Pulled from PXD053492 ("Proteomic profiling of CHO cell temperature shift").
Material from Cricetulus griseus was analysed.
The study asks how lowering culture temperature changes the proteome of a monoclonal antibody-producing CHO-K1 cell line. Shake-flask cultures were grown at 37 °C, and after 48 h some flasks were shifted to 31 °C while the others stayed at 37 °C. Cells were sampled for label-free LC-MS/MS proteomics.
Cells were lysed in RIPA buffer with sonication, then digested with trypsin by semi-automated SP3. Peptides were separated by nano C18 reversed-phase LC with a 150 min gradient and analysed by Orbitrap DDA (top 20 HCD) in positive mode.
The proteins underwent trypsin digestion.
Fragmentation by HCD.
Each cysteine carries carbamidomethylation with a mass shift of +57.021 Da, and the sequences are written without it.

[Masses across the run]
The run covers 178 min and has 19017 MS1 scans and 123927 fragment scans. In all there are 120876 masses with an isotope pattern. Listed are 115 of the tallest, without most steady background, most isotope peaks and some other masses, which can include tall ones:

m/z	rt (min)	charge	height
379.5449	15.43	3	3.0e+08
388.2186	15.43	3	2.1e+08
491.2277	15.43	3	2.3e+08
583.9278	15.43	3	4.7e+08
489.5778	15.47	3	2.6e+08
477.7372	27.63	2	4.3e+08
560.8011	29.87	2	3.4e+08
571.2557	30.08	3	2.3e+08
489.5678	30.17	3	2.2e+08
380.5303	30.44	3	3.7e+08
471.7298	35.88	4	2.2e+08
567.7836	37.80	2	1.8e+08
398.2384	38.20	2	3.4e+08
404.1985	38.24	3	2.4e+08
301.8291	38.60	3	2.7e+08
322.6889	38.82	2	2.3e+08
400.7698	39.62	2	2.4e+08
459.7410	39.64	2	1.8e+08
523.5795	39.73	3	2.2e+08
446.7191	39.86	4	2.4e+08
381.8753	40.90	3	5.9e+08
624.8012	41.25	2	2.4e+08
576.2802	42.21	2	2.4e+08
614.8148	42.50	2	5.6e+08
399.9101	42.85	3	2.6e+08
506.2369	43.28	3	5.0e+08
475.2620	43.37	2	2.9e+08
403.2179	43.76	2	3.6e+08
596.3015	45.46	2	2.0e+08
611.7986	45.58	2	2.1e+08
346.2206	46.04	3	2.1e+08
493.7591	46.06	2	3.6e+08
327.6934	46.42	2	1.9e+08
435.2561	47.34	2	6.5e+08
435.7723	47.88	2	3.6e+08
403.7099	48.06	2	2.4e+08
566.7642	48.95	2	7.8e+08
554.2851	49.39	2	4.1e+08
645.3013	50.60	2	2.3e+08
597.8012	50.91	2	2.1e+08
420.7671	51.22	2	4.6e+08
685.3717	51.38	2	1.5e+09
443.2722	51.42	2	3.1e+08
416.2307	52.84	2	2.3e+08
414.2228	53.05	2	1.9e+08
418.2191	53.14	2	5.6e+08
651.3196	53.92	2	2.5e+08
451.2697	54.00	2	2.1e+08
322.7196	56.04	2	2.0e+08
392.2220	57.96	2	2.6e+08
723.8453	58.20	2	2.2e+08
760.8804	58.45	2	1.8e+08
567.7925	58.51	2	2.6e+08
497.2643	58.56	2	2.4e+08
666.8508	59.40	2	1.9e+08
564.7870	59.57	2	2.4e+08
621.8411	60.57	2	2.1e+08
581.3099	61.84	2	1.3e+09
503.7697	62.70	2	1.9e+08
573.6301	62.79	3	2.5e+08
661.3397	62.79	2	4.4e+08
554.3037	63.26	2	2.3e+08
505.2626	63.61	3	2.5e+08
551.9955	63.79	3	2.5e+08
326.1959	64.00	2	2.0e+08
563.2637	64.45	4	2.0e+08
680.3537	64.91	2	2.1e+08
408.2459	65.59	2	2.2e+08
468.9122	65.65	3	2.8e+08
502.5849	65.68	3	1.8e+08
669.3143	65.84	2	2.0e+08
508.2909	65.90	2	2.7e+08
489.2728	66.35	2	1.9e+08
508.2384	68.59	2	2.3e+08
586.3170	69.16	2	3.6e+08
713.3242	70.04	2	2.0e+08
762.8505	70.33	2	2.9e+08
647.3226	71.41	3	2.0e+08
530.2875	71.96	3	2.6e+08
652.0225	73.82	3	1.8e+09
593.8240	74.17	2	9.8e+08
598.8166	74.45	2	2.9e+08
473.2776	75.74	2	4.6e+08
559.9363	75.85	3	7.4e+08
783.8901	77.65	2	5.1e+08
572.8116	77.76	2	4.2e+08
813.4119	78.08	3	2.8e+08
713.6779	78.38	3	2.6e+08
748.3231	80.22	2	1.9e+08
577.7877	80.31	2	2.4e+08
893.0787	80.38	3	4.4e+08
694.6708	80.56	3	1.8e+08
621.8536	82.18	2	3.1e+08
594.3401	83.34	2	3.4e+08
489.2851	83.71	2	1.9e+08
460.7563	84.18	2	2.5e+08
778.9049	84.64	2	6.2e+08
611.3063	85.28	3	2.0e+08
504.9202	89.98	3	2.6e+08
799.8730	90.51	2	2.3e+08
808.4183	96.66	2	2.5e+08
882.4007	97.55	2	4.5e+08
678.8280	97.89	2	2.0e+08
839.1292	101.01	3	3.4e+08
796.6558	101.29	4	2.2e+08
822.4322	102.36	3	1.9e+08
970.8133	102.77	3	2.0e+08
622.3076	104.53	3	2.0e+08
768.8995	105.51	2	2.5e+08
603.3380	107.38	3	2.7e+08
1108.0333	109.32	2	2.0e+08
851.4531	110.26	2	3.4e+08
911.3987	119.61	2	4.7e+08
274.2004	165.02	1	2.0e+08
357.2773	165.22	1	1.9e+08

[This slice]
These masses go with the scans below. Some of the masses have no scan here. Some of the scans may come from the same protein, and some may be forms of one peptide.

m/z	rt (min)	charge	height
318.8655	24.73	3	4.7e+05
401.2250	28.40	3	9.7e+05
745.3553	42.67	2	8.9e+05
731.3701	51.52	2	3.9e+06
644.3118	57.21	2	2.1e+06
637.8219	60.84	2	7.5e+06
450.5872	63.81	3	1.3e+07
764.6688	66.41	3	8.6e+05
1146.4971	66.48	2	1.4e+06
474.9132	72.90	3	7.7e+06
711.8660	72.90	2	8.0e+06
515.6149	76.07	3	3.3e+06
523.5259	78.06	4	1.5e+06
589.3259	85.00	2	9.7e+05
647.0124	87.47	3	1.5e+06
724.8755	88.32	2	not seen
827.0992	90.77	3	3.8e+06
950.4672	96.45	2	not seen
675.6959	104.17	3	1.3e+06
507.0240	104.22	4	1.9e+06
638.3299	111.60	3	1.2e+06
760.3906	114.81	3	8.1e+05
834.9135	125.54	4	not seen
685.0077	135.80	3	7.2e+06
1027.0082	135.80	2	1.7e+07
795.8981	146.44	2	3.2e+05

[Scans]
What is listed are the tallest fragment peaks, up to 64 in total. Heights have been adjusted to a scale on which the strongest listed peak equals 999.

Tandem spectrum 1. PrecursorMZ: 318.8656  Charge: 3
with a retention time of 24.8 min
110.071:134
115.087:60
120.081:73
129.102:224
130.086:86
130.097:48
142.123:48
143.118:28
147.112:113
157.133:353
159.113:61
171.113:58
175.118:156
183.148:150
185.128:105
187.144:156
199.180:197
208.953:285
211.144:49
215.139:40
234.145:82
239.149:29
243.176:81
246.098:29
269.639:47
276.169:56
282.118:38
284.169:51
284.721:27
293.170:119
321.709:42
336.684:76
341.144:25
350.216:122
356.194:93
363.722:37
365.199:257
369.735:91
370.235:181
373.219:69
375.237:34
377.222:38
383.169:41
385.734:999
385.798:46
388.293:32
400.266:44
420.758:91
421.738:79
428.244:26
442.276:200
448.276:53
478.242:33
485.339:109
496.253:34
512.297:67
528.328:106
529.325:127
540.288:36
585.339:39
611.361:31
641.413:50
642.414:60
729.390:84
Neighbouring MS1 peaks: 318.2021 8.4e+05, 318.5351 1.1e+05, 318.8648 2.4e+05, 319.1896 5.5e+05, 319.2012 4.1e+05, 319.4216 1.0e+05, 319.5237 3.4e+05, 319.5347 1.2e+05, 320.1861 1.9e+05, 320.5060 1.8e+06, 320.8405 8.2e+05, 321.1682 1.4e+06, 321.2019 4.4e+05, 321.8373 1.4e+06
What it could be:
1. ALAAVRPTR, probability 99%
Source protein: GAS2-like protein 1 (I79_012508, G3HP06)
Ions assigned:
157.133	a2
175.118	y1
185.128	b2
276.169	y2
350.216	y6²⁺
356.194	y3-NH3
373.219	y3
377.222	y7-NH3²⁺
385.734	y7²⁺
442.276	y8²⁺
512.297	y4-NH3
529.325	y4
611.361	y5-NH3

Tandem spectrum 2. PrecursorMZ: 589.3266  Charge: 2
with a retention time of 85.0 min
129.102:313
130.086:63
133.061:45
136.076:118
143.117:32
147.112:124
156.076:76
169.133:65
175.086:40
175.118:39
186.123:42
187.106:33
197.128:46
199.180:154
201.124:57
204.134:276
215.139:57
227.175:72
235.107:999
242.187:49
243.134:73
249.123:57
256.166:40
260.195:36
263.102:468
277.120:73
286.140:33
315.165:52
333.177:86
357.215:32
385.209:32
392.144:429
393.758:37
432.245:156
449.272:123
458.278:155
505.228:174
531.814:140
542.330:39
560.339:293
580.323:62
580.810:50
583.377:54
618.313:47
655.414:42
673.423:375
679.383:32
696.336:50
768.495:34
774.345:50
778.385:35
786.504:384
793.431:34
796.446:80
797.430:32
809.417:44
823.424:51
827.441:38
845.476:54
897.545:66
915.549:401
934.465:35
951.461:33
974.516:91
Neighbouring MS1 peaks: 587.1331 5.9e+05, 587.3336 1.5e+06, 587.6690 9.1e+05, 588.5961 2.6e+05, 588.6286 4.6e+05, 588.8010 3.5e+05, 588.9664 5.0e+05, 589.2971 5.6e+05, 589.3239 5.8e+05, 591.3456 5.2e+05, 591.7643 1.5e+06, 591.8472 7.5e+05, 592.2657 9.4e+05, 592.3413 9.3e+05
What it could be:
1. DFELIKVEGK, probability 99%
Source protein: T-complex protein 1 subunit epsilon (Cct5, G3H7K5)
Ions assigned:
129.102	y1-H2O
130.086	y1-NH3
147.112	y1
186.123	y2-H2O
187.106	y2-NH3
199.180	internal LI-CO
204.134	y2
215.139	internal EL-CO
227.175	internal LI
235.107	a2
242.187	internal IK
243.134	internal EL
249.123	internal FE-CO
263.102	b2
277.120	internal FE
286.140	internal VEG
315.165	y3-H2O
333.177	y3
357.215	internal KVE
392.144	b3
393.758	y7²⁺
432.245	y4
449.272	y8-H2O²⁺
458.278	y8²⁺
505.228	b4
531.814	y9²⁺
542.330	y5-H2O
560.339	y5
580.323	p-H2O²⁺
580.810	p-NH3²⁺
618.313	b5
655.414	y6-H2O
673.423	y6
768.495	y7-H2O
786.504	y7
845.476	b7
897.545	y8-H2O
915.549	y8
974.516	b8

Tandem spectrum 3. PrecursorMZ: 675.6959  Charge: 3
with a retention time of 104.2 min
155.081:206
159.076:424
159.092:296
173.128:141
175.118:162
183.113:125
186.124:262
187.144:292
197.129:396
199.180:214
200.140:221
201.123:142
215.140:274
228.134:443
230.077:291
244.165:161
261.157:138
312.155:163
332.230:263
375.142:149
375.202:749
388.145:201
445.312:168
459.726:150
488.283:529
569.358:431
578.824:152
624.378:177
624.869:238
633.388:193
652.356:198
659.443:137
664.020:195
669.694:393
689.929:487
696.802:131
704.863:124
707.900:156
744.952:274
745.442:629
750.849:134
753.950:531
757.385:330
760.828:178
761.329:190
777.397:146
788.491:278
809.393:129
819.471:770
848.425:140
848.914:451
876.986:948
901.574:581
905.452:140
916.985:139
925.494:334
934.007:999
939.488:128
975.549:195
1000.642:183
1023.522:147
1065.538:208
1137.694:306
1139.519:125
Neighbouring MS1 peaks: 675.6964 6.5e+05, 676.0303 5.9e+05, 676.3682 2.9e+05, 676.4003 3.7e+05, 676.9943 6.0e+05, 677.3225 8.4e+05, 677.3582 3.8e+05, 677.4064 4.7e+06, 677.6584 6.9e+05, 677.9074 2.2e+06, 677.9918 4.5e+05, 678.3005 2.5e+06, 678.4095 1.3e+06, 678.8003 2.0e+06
What it could be:
1. GTNDMQLQHVIETLIGKK, probability 99%
Source protein: T-complex protein 1 subunit epsilon (Cct5, G3H7K5)
Ions assigned:
159.076	b2
186.124	internal GK
187.144	internal TL-CO
197.129	internal TL-H2O
215.140	internal TL
230.077	internal ND
332.230	y3
388.145	b4
445.312	y4
569.358	y10²⁺
624.378	y11-H2O²⁺
624.869	y11-NH3²⁺
633.388	y11²⁺
659.443	y6
669.694	p-H2O³⁺
689.929	y12²⁺
744.952	y13-H2O²⁺
745.442	y13-NH3²⁺
753.950	y13²⁺
788.491	y7
819.471	y14²⁺
876.986	y15²⁺
901.574	y8
925.494	y16-NH3²⁺
934.007	y16²⁺
1000.642	y9
1137.694	y10

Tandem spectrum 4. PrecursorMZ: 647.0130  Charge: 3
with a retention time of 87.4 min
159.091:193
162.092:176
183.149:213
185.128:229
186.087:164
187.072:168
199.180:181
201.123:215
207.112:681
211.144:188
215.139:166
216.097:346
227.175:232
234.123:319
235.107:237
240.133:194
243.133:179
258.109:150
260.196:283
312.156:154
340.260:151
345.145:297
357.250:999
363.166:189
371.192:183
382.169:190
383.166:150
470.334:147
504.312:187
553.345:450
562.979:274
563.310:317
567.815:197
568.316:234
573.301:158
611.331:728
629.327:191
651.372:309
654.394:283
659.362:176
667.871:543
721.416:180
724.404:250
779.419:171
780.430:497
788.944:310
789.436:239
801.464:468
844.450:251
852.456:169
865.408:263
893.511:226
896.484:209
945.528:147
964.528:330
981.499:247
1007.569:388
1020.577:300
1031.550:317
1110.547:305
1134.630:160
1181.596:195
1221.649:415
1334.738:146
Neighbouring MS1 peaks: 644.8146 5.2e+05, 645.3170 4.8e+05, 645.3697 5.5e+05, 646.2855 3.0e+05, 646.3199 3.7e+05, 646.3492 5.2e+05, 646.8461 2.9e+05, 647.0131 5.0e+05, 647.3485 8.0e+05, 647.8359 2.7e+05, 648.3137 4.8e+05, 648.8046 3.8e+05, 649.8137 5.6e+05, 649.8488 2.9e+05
What it could be:
1. FSQELLSNGELNHLPLK, probability 99%
Source protein: Nucleolar transcription factor 1 (UBF1, Q60459)
Ions assigned:
207.112	a2
235.107	b2
260.196	y2
357.250	y3
363.166	b3
371.192	internal QEL
470.334	y4
567.815	y10²⁺
568.316	y10²⁺ isotope
611.331	y11²⁺
659.362	y12-NH3²⁺
667.871	y12²⁺
724.404	y13²⁺
780.430	y14-NH3²⁺
788.944	y14²⁺
844.450	y15-NH3²⁺
896.484	y16²⁺
1020.577	y9
1134.630	y10
1221.649	y11
1334.738	y12

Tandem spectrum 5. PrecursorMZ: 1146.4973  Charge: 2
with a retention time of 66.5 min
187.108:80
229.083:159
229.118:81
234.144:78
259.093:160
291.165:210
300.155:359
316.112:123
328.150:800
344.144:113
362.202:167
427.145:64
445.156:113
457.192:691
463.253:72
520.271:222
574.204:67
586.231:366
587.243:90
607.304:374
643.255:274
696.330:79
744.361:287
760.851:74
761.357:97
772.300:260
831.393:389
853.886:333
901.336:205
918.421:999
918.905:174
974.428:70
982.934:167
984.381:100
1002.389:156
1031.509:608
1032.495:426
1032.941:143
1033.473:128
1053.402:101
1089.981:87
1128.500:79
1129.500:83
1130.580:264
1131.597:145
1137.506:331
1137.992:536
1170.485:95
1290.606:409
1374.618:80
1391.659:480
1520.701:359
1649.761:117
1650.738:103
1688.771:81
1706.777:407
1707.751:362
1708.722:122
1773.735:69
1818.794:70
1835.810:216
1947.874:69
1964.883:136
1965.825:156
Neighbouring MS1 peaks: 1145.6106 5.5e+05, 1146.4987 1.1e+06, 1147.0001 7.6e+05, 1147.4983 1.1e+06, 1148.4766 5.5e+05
What it could be:
1. (ac)-ADVEEGEETCVLSSHSGTAGSK, probability 99%
Source protein: RING-box protein 2 (Rnf7, A0A8C2MV87)
Ions assigned:
229.083	b2
229.118	internal VE
234.144	y2
259.093	internal EE
291.165	y3
300.155	a3
316.112	internal EEG
328.150	b3
344.144	internal DVE
362.202	y4
445.156	internal EEGE
457.192	b4
463.253	y5
520.271	y6
586.231	b5
607.304	y7
643.255	b6
696.330	y14²⁺
744.361	y8
760.851	y15²⁺
761.357	y15²⁺ isotope
772.300	b7
831.393	y9
853.886	y17²⁺
901.336	b8
918.421	y10
974.428	y19-NH3²⁺
982.934	y19²⁺
984.381	b9-H2O
1002.389	b9
1031.509	y11
1089.981	y21²⁺
1130.580	y12
1137.506	p-H2O²⁺
1137.992	p-NH3²⁺
1290.606	y13
1374.618	y14-NH3
1391.659	y14
1520.701	y15
1649.761	y16
1688.771	y17-H2O
1706.777	y17
1818.794	y18-NH3
1835.810	y18

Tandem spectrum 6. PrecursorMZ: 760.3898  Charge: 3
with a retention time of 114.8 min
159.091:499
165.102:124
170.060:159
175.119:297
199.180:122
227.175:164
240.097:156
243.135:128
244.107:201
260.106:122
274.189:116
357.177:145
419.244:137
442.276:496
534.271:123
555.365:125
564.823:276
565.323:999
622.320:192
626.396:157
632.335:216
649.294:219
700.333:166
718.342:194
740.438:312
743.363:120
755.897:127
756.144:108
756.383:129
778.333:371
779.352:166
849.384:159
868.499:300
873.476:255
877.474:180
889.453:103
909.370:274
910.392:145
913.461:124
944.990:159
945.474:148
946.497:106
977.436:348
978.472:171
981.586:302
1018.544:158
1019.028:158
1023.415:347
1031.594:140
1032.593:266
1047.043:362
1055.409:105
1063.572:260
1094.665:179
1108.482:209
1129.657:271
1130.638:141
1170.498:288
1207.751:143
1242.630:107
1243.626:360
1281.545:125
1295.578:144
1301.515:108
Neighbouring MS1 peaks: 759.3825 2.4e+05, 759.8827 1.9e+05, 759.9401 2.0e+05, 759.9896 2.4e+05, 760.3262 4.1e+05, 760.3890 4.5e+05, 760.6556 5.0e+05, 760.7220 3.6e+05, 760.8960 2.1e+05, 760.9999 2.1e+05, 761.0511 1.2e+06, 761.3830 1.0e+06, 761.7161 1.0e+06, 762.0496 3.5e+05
What it could be:
1. WGFDDEANHLLLQNALPAVR, probability 99%
Source protein: T-complex protein 1 subunit epsilon (Cct5, G3H7K5)
Ions assigned:
159.091	imm(W)
175.119	y1
244.107	b2
274.189	y2
442.276	y4
555.365	y5
626.396	y6
740.438	y7
868.499	y8
944.990	y17²⁺
981.586	y9
1018.544	y18²⁺
1047.043	y19²⁺
1094.665	y10
1207.751	y11
1281.545	b11-NH3

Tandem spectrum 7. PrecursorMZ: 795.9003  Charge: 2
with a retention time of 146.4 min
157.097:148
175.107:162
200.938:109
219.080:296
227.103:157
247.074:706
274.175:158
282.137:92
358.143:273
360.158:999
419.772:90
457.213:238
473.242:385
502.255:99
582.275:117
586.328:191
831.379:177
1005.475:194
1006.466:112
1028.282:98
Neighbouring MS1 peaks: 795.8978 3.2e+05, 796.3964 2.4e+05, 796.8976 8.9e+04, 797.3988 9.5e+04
What it could be:
1. DMIILPEMVGSMVGV, probability 90%
Source protein: 40S ribosomal protein S15 (Rps15, A0A8C2LFJ8)
Ions assigned:
157.097	y2-H2O
175.107	y2
219.080	a2
227.103	internal PE
247.074	b2
274.175	y3
358.143	internal PEM
360.158	b3
457.213	internal PEMV
473.242	b4
586.328	b5
1005.475	y10

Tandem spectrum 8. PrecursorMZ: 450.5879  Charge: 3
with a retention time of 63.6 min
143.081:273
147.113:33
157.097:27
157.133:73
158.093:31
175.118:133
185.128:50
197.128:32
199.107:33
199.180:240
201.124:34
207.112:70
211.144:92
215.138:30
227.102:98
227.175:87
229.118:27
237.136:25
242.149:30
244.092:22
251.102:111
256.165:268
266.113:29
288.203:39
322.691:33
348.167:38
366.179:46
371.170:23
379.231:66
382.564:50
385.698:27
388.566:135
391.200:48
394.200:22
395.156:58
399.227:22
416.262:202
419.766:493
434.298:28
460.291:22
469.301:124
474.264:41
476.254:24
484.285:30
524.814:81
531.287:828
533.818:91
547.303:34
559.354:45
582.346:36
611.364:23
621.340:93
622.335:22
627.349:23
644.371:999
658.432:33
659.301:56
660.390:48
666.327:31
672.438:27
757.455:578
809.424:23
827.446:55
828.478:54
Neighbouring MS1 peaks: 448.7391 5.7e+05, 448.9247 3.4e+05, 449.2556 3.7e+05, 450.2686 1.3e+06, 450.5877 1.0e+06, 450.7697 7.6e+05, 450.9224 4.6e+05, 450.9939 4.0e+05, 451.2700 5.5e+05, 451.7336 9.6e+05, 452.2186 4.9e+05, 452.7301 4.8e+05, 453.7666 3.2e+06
What it could be:
1. EGPEVPLSLRPR, probability 90%
Source protein: GAS2-like protein 1 (I79_012508, G3HP06)
Ions assigned:
158.093	y1-NH3
175.118	y1
266.113	b3-H2O
388.566	y10³⁺
395.156	b4-H2O
419.766	y7²⁺
460.291	y8-H2O²⁺
469.301	y8²⁺
524.814	y9-H2O²⁺
531.287	b10-NH3²⁺
533.818	y9²⁺
582.346	y10²⁺
611.364	y5-NH3
Further peaks fit a co-eluting peptide: AALLDQIR (2+), giving b2 143.081, b3 256.165, y2 288.203, y3 416.262, y5 644.371, y6 757.455

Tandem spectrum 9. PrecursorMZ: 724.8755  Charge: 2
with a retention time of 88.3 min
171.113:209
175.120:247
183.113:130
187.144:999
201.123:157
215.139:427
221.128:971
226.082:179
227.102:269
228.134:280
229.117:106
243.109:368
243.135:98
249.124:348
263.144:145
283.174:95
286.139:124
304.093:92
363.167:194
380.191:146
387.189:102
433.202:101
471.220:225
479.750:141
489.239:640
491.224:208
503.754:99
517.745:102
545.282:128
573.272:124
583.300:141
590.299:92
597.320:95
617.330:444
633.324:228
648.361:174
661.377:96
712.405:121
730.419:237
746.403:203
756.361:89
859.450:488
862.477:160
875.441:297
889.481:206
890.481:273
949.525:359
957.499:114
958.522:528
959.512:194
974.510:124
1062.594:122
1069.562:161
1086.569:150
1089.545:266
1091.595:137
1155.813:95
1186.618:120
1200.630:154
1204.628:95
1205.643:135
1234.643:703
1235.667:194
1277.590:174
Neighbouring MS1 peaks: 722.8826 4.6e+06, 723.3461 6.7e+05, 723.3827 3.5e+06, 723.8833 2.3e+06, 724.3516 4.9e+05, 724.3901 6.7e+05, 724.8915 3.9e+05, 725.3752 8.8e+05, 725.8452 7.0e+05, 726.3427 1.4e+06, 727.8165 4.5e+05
What it could be:
1. TFNQVEIKPEMI, probability 99%
Source protein: 40S ribosomal protein S15 (Rps15, A0A8C2LFJ8)
Ions assigned:
221.128	a2
249.124	b2
263.144	y2
363.167	b3
471.220	y4-H2O
489.239	y4
491.224	b4
573.272	b5-NH3
590.299	b5
617.330	y5
712.405	y6-H2O
730.419	y6
859.450	y7
958.522	y8
1069.562	y9-NH3
1086.569	y9
1186.618	b10
1200.630	y10

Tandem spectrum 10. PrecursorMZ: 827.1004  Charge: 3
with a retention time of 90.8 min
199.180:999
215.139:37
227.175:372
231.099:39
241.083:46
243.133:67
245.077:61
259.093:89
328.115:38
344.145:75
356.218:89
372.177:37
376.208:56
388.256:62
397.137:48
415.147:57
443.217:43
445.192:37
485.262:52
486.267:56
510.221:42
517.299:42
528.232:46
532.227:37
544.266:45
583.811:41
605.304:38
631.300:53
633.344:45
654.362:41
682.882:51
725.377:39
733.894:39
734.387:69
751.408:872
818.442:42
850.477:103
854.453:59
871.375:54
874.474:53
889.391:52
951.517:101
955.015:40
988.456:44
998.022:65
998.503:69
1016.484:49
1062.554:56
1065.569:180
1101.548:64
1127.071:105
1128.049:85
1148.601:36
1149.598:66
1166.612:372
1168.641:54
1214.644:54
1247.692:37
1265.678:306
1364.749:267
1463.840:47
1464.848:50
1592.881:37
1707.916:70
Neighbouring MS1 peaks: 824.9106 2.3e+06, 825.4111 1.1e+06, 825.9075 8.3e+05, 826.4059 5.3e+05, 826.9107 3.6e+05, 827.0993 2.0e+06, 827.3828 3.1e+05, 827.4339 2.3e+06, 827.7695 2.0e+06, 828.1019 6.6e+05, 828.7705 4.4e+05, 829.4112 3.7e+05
What it could be:
1. LIEESSIDEVVVTNTVPHELQK, probability 99%
Source protein: Phosphoribosyl pyrophosphate synthetase-associated protein 1 (Prpsap1, A0A8C2QCU3)
Ions assigned:
199.180	a2
215.139	internal IE-CO
227.175	b2
231.099	internal EE-CO
241.083	internal EE-H2O
243.133	internal IE
245.077	internal DE
259.093	internal EE
344.145	internal DEV
356.218	b3
372.177	internal IEE
376.208	y6²⁺
388.256	y3
443.217	internal DEVV
445.192	internal SIDE
485.262	b4
517.299	y4
583.811	y10²⁺
605.304	internal PHELQ
633.344	y11²⁺
654.362	y5
682.882	y12²⁺
734.387	y6-NH3
751.408	y6
850.477	y7
854.453	y15²⁺
951.517	y8
998.022	y18²⁺
1016.484	b9
1062.554	y19²⁺
1065.569	y9
1127.071	y20²⁺
1148.601	y10-H2O
1149.598	y10-NH3
1166.612	y10
1247.692	y11-H2O
1265.678	y11
1364.749	y12
1463.840	y13
1464.848	y13 isotope
1592.881	y14
1707.916	y15

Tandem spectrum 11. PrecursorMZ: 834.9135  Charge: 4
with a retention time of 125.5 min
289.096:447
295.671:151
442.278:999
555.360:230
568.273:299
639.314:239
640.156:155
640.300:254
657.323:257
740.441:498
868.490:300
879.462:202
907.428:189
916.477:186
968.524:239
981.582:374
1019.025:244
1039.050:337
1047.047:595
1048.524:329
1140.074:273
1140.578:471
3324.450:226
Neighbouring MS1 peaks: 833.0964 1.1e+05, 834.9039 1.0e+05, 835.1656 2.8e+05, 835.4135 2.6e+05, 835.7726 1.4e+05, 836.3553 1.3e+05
Against scan 6, this peptide measures about 1057.48 Da heavier. The peaks in common include that scan's y4, y5, y7, y8, y9 and y19²⁺.
What it could be:
1. ETGANLAICQWGFDDEANHLLLQNALPAVR, probability 90%
Source protein: T-complex protein 1 subunit epsilon (Cct5, G3H7K5)
Ions assigned:
289.096	internal CQ
442.278	y4
555.360	y5
568.273	b6-H2O
639.314	b7-H2O
640.300	b7-NH3
657.323	b7
740.441	y7
868.490	y8
981.582	y9
1047.047	y19²⁺
1140.074	y20²⁺
1140.578	y20²⁺ isotope

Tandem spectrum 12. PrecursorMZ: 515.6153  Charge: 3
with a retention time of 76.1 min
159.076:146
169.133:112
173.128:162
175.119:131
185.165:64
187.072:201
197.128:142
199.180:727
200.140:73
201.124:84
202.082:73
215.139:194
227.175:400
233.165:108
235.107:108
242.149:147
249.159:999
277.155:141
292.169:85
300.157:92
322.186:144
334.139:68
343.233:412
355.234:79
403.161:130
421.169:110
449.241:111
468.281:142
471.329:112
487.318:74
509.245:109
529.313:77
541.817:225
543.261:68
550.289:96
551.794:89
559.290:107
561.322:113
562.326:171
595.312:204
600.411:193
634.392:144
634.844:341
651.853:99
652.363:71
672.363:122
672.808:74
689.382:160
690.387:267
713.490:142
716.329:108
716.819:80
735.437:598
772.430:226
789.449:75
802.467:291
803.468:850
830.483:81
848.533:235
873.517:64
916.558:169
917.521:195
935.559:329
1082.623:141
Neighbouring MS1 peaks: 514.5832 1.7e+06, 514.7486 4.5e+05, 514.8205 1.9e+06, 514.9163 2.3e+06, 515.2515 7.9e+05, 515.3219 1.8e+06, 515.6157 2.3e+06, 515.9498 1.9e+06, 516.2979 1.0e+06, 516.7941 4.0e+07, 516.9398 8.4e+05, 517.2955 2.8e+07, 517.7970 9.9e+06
What it could be:
1. YLGEFSITYKPVK, probability 99%
Source protein: 40S ribosomal protein S15 (Rps15, A0A8C2LFJ8)
Ions assigned:
249.159	a2
277.155	b2
300.157	internal LGE
334.139	internal GEF
343.233	y3
421.169	internal GEFS
449.241	internal FSIT
468.281	y8²⁺
471.329	y4
541.817	y9²⁺
634.392	y5
634.844	y11²⁺
735.437	y6
848.533	y7
935.559	y8
1082.623	y9

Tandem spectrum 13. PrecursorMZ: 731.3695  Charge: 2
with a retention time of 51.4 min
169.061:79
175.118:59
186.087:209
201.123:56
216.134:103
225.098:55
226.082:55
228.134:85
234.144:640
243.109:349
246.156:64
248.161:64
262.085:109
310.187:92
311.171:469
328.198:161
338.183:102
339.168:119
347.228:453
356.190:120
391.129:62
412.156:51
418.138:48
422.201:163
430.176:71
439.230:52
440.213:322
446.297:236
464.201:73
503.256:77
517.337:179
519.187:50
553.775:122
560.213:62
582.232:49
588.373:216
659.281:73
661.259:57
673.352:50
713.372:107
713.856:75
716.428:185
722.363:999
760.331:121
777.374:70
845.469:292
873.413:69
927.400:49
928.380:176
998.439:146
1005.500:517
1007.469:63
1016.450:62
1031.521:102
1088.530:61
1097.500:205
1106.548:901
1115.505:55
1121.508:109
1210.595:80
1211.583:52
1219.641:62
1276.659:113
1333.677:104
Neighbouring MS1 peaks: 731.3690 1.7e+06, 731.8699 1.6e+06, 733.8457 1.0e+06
What it could be:
1. QGGITCEQAAVISK, probability 99%
Source protein: COMM domain-containing protein 1 (Commd1, G3HDR1)
Ions assigned:
169.061	b2-NH3
186.087	b2
201.123	internal IS
216.134	y2-H2O
225.098	b3-H2O
226.082	b3-NH3
228.134	internal GGI
234.144	y2
243.109	b3
262.085	internal TC
328.198	a4
338.183	b4-H2O
339.168	b4-NH3
347.228	y3
356.190	b4
391.129	internal TCE
418.138	internal CEQ
439.230	b5-H2O
440.213	b5-NH3
446.297	y4
503.256	y9²⁺
517.337	y5
519.187	internal TCEQ
553.775	y10²⁺
588.373	y6
716.428	y7
722.363	p-H2O²⁺
845.469	y8
927.400	b9-H2O
928.380	b9-NH3
998.439	b10-H2O
1005.500	y9
1016.450	b10
1088.530	y10-H2O
1097.500	b11-H2O
1106.548	y10
1115.505	b11
1210.595	b12-H2O
1211.583	b12-NH3
1219.641	y11
1276.659	y12
1333.677	y13

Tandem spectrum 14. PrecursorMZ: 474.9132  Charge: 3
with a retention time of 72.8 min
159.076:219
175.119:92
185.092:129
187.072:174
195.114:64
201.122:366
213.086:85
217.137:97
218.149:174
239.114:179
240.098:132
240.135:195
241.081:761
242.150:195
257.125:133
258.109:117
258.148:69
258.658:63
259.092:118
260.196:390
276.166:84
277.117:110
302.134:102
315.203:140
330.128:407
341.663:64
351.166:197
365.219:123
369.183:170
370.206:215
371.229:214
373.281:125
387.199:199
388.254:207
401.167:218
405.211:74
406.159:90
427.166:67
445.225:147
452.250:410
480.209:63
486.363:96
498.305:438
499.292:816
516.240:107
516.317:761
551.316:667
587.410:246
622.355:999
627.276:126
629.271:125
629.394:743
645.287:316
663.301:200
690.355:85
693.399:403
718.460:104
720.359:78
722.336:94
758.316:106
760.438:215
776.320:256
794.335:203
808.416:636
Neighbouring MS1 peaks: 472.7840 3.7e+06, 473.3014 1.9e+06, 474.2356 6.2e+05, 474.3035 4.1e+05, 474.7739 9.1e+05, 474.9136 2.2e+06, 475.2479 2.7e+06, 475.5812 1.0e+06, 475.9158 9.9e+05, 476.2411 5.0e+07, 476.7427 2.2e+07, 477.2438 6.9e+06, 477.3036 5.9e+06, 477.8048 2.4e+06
What it could be:
1. EKFEEMIQQIK, probability 99%
Source protein: T-complex protein 1 subunit epsilon (Cct5, G3H7K5)
Ions assigned:
240.135	b2-H2O
258.148	b2
258.658	y4²⁺
260.196	y2
315.203	y5²⁺
370.206	internal IQQ
371.229	y3-NH3
387.199	b3-H2O
388.254	y3
405.211	b3
406.159	internal FEE
498.305	y4-H2O
499.292	y4-NH3
516.240	b4-H2O
516.317	y4
629.394	y5
645.287	b5-H2O
663.301	b5
760.438	y6
776.320	b6-H2O
794.335	b6

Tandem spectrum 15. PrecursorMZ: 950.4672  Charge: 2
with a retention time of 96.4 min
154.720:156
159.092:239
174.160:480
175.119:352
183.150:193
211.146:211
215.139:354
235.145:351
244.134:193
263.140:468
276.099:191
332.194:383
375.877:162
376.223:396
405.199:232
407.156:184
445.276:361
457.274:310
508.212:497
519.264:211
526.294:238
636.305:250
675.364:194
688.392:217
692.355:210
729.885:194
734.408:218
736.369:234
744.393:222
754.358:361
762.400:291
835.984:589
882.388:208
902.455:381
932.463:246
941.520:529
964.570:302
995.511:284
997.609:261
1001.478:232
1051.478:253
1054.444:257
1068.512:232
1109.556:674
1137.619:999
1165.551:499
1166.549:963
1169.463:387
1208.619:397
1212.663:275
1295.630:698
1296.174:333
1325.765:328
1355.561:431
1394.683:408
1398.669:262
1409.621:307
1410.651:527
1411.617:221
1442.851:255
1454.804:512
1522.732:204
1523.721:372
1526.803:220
What it could be:
1. LTYQDAVNLQSYVEEK, probability 90%
Source protein: E3 ubiquitin-protein ligase UBR5 (A0A8C2LCT5)
Ions assigned:
215.139	b2
405.199	y3
754.358	y6
995.511	y8
1001.478	b9-NH3
1109.556	y9
1208.619	y10
1394.683	y12
1522.732	y13

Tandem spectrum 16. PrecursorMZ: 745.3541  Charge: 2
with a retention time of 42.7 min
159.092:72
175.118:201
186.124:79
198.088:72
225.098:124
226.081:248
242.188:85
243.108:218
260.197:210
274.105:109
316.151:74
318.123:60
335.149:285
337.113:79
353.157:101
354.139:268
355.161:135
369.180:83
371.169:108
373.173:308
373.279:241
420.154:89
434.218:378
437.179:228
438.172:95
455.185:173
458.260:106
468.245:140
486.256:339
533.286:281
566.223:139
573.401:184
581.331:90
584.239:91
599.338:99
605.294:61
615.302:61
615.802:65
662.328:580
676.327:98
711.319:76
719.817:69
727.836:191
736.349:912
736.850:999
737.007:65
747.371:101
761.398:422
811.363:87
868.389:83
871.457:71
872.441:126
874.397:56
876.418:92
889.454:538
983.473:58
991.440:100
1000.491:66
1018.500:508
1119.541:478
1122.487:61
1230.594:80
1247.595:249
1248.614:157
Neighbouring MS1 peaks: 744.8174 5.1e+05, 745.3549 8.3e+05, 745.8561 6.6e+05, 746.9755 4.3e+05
What it could be:
1. QNQTEQVEVVCR, probability 99%
Source protein: 28S ribosomal protein S30 (H671_2g6881, A0A061IG64)
Ions assigned:
175.118	y1
225.098	b2-H2O
226.081	b2-NH3
243.108	b2
318.123	y2-NH3
335.149	y2
353.157	b3-H2O
354.139	b3-NH3
371.169	b3
434.218	y3
455.185	b4-NH3
533.286	y4
584.239	b5-NH3
615.302	y10-H2O²⁺
615.802	y10-NH3²⁺
662.328	y5
736.349	p-H2O²⁺
736.850	p-NH3²⁺
761.398	y6
811.363	b7-NH3
871.457	y7-H2O
872.441	y7-NH3
889.454	y7
1000.491	y8-H2O
1018.500	y8
1119.541	y9
1230.594	y10-NH3
1247.595	y10

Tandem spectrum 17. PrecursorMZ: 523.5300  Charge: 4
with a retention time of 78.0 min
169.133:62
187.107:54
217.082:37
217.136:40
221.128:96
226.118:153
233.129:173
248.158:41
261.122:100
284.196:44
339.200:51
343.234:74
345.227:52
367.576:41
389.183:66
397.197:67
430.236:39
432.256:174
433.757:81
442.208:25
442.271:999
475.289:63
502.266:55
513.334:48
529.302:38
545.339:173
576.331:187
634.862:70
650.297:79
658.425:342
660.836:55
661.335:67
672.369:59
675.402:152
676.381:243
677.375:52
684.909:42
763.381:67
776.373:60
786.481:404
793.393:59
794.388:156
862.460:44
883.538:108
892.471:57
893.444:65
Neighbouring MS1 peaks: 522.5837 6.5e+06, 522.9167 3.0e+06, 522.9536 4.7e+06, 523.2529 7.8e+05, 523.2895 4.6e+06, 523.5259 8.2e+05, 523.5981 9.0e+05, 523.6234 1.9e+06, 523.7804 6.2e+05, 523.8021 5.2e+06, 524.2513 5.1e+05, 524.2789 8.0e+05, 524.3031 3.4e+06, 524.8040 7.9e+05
What it could be: unassigned
Some peaks fit a peptide that may have been co-isolated: YPQLLSGIR (2+), giving b2 261.122, y3 345.227, b3 389.183, y4 432.256, b4 502.266, y5 545.339, y6 658.425, y7 786.481, y8 883.538

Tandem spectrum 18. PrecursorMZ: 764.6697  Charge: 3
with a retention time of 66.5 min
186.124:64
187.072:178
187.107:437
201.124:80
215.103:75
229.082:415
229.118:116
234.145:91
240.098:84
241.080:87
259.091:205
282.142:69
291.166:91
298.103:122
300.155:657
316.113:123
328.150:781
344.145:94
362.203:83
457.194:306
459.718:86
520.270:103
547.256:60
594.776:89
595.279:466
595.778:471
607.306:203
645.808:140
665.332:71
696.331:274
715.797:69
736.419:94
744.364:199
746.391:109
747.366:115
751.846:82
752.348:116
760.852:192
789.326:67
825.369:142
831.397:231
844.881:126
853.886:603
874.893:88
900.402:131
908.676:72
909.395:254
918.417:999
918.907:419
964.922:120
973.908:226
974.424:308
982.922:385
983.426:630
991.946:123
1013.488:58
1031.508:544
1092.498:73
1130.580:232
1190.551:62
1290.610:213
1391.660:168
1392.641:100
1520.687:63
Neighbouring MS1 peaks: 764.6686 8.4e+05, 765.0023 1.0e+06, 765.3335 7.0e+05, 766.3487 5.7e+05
The same neutral mass as scan 5, at another charge and at about the same time. Recurring here: scan 5's y12, y13, y14, y14²⁺, y15, y15²⁺, y17²⁺ and y19²⁺.
What it could be:
1. (ac)-ADVEEGEETCVLSSHSGTAGSK, probability 99%
Source protein: RING-box protein 2 (Rnf7, A0A8C2MV87)
Ions assigned:
187.072	internal EG
187.107	internal DV-CO
201.124	internal LS
215.103	internal DV
229.082	b2
229.118	internal VE
234.145	y2
241.080	internal EE-H2O
259.091	internal EE
291.166	y3
298.103	internal EEG-H2O
300.155	a3
316.113	internal EEG
328.150	b3
344.145	internal DVE
362.203	y4
457.194	b4
459.718	y10²⁺
520.270	y6
607.306	y7
645.808	y13²⁺
696.331	y14²⁺
744.364	y8
751.846	y15-H2O²⁺
752.348	y15-NH3²⁺
760.852	y15²⁺
825.369	y16²⁺
831.397	y9
844.881	y17-H2O²⁺
853.886	y17²⁺
909.395	y18-H2O²⁺
918.417	y10
974.424	y19-NH3²⁺
982.922	y19²⁺
983.426	y19²⁺ isotope
1031.508	y11
1130.580	y12
1290.610	y13
1391.660	y14
1520.687	y15

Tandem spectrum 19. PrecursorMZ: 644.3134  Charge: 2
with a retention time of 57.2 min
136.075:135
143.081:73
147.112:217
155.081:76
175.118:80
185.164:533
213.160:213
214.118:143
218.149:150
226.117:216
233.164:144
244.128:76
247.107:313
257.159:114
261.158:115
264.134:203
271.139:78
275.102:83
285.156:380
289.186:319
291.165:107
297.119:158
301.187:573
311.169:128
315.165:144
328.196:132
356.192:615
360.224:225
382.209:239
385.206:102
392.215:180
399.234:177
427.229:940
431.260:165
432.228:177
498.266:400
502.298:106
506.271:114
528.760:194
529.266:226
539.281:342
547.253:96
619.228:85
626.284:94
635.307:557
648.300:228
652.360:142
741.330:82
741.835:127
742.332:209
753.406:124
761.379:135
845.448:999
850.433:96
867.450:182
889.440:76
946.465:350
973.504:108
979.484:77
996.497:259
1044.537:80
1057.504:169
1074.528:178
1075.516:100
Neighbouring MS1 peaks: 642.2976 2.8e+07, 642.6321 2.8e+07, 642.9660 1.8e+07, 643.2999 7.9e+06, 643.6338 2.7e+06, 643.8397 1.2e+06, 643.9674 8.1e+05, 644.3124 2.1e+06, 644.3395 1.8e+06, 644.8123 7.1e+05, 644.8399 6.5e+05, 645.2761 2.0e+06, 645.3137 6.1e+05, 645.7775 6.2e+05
What it could be:
1. QYENTIFTGSK, probability 99%
Source protein: 28S ribosomal protein S30 (H671_2g6881, A0A061IG64)
Ions assigned:
136.075	imm(Y)
147.112	y1
264.134	a2
275.102	b2-NH3
291.165	y3
392.215	y4
539.281	y5
619.228	b5-NH3
635.307	p-H2O²⁺
652.360	y6
753.406	y7
850.433	y8-NH3
867.450	y8
979.484	y9-NH3
996.497	y9
Further peaks fit a co-eluting peptide: LVQGQLTDMPGK (2+), giving b2 213.160, y3 301.187, y4 432.228, y5 547.253, y6 648.300, y7 761.379, y8 889.440, y9 946.465, y10 1074.528

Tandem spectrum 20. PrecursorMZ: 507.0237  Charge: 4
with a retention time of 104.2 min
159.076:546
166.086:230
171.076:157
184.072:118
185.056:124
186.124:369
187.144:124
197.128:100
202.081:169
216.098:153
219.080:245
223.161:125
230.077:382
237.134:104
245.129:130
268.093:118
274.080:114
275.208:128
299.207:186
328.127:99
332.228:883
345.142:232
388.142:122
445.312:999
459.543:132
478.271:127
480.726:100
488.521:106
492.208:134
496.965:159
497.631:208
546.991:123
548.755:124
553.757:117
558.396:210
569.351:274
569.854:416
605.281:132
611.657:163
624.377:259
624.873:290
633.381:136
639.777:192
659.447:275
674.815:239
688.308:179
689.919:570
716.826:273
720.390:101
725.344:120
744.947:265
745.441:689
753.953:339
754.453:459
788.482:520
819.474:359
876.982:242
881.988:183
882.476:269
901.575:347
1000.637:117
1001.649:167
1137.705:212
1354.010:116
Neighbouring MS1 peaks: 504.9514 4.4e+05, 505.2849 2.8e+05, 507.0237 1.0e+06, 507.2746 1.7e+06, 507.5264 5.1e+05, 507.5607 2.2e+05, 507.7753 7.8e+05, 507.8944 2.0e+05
The same neutral mass as scan 3, in a different charge state and at about the same time. The peaks in common include that scan's y9, y10, y10²⁺, y11²⁺, y12²⁺, y13²⁺, y14²⁺ and y15²⁺.
What it could be:
1. GTNDMQLQHVIETLIGKK, probability 99%
Source protein: T-complex protein 1 subunit epsilon (Cct5, G3H7K5)
Ions assigned:
159.076	b2
186.124	internal GK
202.081	internal ND-CO
216.098	internal TN
223.161	y4²⁺
230.077	internal ND
237.134	internal HV
245.129	a3
275.208	y2
299.207	internal IGK
332.228	y3
388.142	b4
445.312	y4
553.757	b10-H2O²⁺
558.396	y5
569.351	y10²⁺
624.377	y11-H2O²⁺
624.873	y11-NH3²⁺
633.381	y11²⁺
659.447	y6
674.815	b12-H2O²⁺
689.919	y12²⁺
725.344	b13-H2O²⁺
744.947	y13-H2O²⁺
745.441	y13-NH3²⁺
753.953	y13²⁺
754.453	y13²⁺ isotope
788.482	y7
819.474	y14²⁺
876.982	y15²⁺
901.575	y8
1000.637	y9
1137.705	y10

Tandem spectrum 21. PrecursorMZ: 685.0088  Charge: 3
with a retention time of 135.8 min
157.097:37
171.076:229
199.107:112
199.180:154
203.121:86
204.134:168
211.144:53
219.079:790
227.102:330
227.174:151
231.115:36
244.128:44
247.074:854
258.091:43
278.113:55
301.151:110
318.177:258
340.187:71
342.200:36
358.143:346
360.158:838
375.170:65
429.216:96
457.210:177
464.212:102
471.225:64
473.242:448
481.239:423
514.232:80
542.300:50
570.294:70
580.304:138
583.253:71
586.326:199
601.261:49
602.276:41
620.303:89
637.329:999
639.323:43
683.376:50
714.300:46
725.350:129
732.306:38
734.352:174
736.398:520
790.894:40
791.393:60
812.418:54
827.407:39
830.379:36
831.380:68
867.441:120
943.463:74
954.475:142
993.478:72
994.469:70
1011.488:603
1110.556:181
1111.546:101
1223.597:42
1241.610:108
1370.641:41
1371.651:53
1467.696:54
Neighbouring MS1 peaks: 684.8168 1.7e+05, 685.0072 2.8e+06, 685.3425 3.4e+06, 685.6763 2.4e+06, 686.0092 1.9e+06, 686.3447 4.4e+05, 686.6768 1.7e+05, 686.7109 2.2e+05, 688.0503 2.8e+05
Against scan 7, the neutral mass is about 462.22 Da heavier. Shared peaks include that scan's b2, b3, b4 and b5. Moved by the same mass: that scan's y2 to 637.329 (y6 here), y3 to 736.398 (y7 here), y10 to 1467.696 (y14 here).
What it could be:
1. DMIILPEMVGSMVGVYNGK, probability 99%
Source protein: 40S ribosomal protein S15 (Rps15, A0A8C2LFJ8)
Ions assigned:
157.097	internal VG
199.107	internal PE-CO
199.180	internal II-CO
203.121	internal MV-CO
204.134	y2
211.144	internal LP
219.079	a2
227.102	internal PE
227.174	internal II
231.115	internal MV
244.128	internal VGS
247.074	b2
278.113	internal YN
301.151	y3-NH3
318.177	y3
340.187	internal LPE
358.143	internal PEM
360.158	b3
375.170	internal MVGS
457.210	internal PEMV
464.212	y4-NH3
471.225	internal LPEM
473.242	b4
481.239	y4
514.232	internal PEMVG
580.304	y5
586.326	b5
601.261	internal PEMVGS
620.303	y6-NH3
637.329	y6
683.376	b6
725.350	y14-H2O²⁺
734.352	y14²⁺
736.398	y7
790.894	y15²⁺
791.393	y15²⁺ isotope
812.418	b7
867.441	y8
943.463	b8
954.475	y9
993.478	y10-H2O
994.469	y10-NH3
1011.488	y10
1110.556	y11
1223.597	y12-H2O
1241.610	y12
1370.641	y13
1371.651	y13 isotope
1467.696	y14

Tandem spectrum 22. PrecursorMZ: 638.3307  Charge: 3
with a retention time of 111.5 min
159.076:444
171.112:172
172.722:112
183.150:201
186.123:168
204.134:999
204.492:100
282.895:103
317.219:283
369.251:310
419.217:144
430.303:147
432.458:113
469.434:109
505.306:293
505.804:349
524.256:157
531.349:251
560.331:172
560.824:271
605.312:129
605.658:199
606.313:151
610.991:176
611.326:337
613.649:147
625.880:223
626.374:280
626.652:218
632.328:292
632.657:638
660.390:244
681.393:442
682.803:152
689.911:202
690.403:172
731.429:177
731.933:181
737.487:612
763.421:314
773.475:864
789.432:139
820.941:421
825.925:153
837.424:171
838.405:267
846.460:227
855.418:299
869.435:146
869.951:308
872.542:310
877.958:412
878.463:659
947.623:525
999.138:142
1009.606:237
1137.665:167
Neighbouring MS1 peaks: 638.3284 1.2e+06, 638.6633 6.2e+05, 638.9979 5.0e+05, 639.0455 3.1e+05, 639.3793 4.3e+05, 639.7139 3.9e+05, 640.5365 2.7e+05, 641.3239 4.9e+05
Relative to scan 20, this peptide measures about 112.10 Da lighter. The peaks in common include that scan's b2. Shifted by that mass, divided by the ion's charge: scan 20's y14²⁺ to 763.421 (y13²⁺ here), y15²⁺ to 820.941 (y14²⁺ here).
What it could be:
1. GTNDM(ox)QLQHVIETLIGK, probability 99%
Source protein: T-complex protein 1 subunit epsilon (Cct5, G3H7K5)
Ions assigned:
159.076	b2
171.112	internal IG
186.123	y2-H2O
204.134	y2
317.219	y3
430.303	y4
505.306	y9²⁺
505.804	y9²⁺ isotope
531.349	y5
560.331	y10-H2O²⁺
560.824	y10-NH3²⁺
625.880	y11²⁺
632.328	p-H2O³⁺
632.657	p-NH3³⁺
660.390	y6
681.393	y12-NH3²⁺
689.911	y12²⁺
731.429	y13-CH4SO²⁺
731.933	y13-CH4SO²⁺ isotope
763.421	y13²⁺
773.475	y7
820.941	y14²⁺
855.418	b15²⁺
869.435	y15-NH3²⁺
872.542	y8
877.958	y15²⁺
878.463	y15²⁺ isotope
1009.606	y9
1137.665	y10

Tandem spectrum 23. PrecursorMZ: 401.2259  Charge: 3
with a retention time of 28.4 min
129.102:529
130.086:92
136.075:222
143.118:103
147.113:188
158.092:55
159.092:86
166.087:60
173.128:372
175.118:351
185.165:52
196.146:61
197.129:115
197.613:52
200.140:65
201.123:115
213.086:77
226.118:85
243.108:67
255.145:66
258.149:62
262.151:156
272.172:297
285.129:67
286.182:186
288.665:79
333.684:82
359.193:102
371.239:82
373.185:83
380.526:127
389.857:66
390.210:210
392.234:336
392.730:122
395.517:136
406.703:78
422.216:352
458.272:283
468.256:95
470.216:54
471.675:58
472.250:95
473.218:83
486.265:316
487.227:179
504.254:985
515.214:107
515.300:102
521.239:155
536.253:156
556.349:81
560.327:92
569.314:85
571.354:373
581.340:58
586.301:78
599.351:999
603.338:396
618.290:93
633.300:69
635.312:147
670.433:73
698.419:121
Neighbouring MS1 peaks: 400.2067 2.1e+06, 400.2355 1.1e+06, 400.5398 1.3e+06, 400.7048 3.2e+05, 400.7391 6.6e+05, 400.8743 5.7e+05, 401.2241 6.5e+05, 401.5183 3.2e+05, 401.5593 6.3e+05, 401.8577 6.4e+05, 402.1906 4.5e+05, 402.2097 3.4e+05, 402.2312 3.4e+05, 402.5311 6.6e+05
What it could be:
1. IRESLVNQSR, probability 99%
Source protein: COMM domain-containing protein 1 (Commd1, G3HDR1)
Ions assigned:
158.092	y1-NH3
175.118	y1
262.151	y2
371.239	a3
373.185	y3-NH3
390.210	y3
458.272	a4
468.256	b4-H2O
486.265	b4
487.227	y4-NH3
504.254	y4
571.354	a5
581.340	b5-H2O
599.351	b5
698.419	b6

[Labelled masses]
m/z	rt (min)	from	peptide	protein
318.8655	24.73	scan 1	ALAAVRPTR	GAS2-like protein 1 (G3HP06)
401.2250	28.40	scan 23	IRESLVNQSR	Commd1
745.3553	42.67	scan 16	QNQTEQVEVVCR	28S ribosomal protein S30 (A0A061IG64)
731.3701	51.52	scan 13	QGGITCEQAAVISK	Commd1
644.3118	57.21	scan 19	QYENTIFTGSK	28S ribosomal protein S30 (A0A061IG64)
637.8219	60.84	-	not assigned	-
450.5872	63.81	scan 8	EGPEVPLSLRPR	GAS2-like protein 1 (G3HP06)
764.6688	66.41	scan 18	(ac)-ADVEEGEETCVLSSHSGTAGSK	Rnf7
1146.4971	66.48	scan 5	(ac)-ADVEEGEETCVLSSHSGTAGSK	Rnf7
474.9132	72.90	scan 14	EKFEEMIQQIK	Cct5
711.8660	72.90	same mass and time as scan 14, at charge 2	EKFEEMIQQIK	Cct5
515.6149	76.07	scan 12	YLGEFSITYKPVK	Rps15
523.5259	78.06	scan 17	not assigned	-
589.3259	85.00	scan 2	DFELIKVEGK	Cct5
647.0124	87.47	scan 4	FSQELLSNGELNHLPLK	UBF1
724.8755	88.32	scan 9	TFNQVEIKPEMI	Rps15
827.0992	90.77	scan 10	LIEESSIDEVVVTNTVPHELQK	Prpsap1
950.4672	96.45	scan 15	LTYQDAVNLQSYVEEK	E3 ubiquitin-protein ligase UBR5 (A0A8C2LCT5)
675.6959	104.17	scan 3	GTNDMQLQHVIETLIGKK	Cct5
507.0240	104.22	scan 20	GTNDMQLQHVIETLIGKK	Cct5
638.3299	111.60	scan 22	GTNDM(ox)QLQHVIETLIGK	Cct5
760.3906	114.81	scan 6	WGFDDEANHLLLQNALPAVR	Cct5
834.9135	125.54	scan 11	ETGANLAICQWGFDDEANHLLLQNALPAVR	Cct5
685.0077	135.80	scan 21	DMIILPEMVGSMVGVYNGK	Rps15
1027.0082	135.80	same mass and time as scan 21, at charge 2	DMIILPEMVGSMVGVYNGK	Rps15
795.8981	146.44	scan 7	DMIILPEMVGSMVGV	Rps15

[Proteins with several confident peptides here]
- Scans 1 and 8: 2 peptides of GAS2-like protein 1 (I79_012508, G3HP06). These scans cover residues 75-83 and 349-360 of its 697 residues.
- Scans 2, 3, 6, 11, 14, 20 and 22: 6 peptides of T-complex protein 1 subunit epsilon (Cct5, G3H7K5). These scans cover residues 205-214, 283-323 and 497-514 of its 541 residues.
- Scans 7, 9, 12 and 21: 4 peptides of 40S ribosomal protein S15 (Rps15, A0A8C2LFJ8). These scans cover residues 87-117 and 120-132 of its 150 residues.
- Scans 13 and 23: 2 peptides of COMM domain-containing protein 1 (Commd1, G3HDR1). These scans cover residues 82-95 and 104-113 of its 188 residues.
- Scans 16 and 19: 2 peptides of 28S ribosomal protein S30 (H671_2g6881, A0A061IG64). These scans cover residues 268-278 and 305-316 of its 451 residues.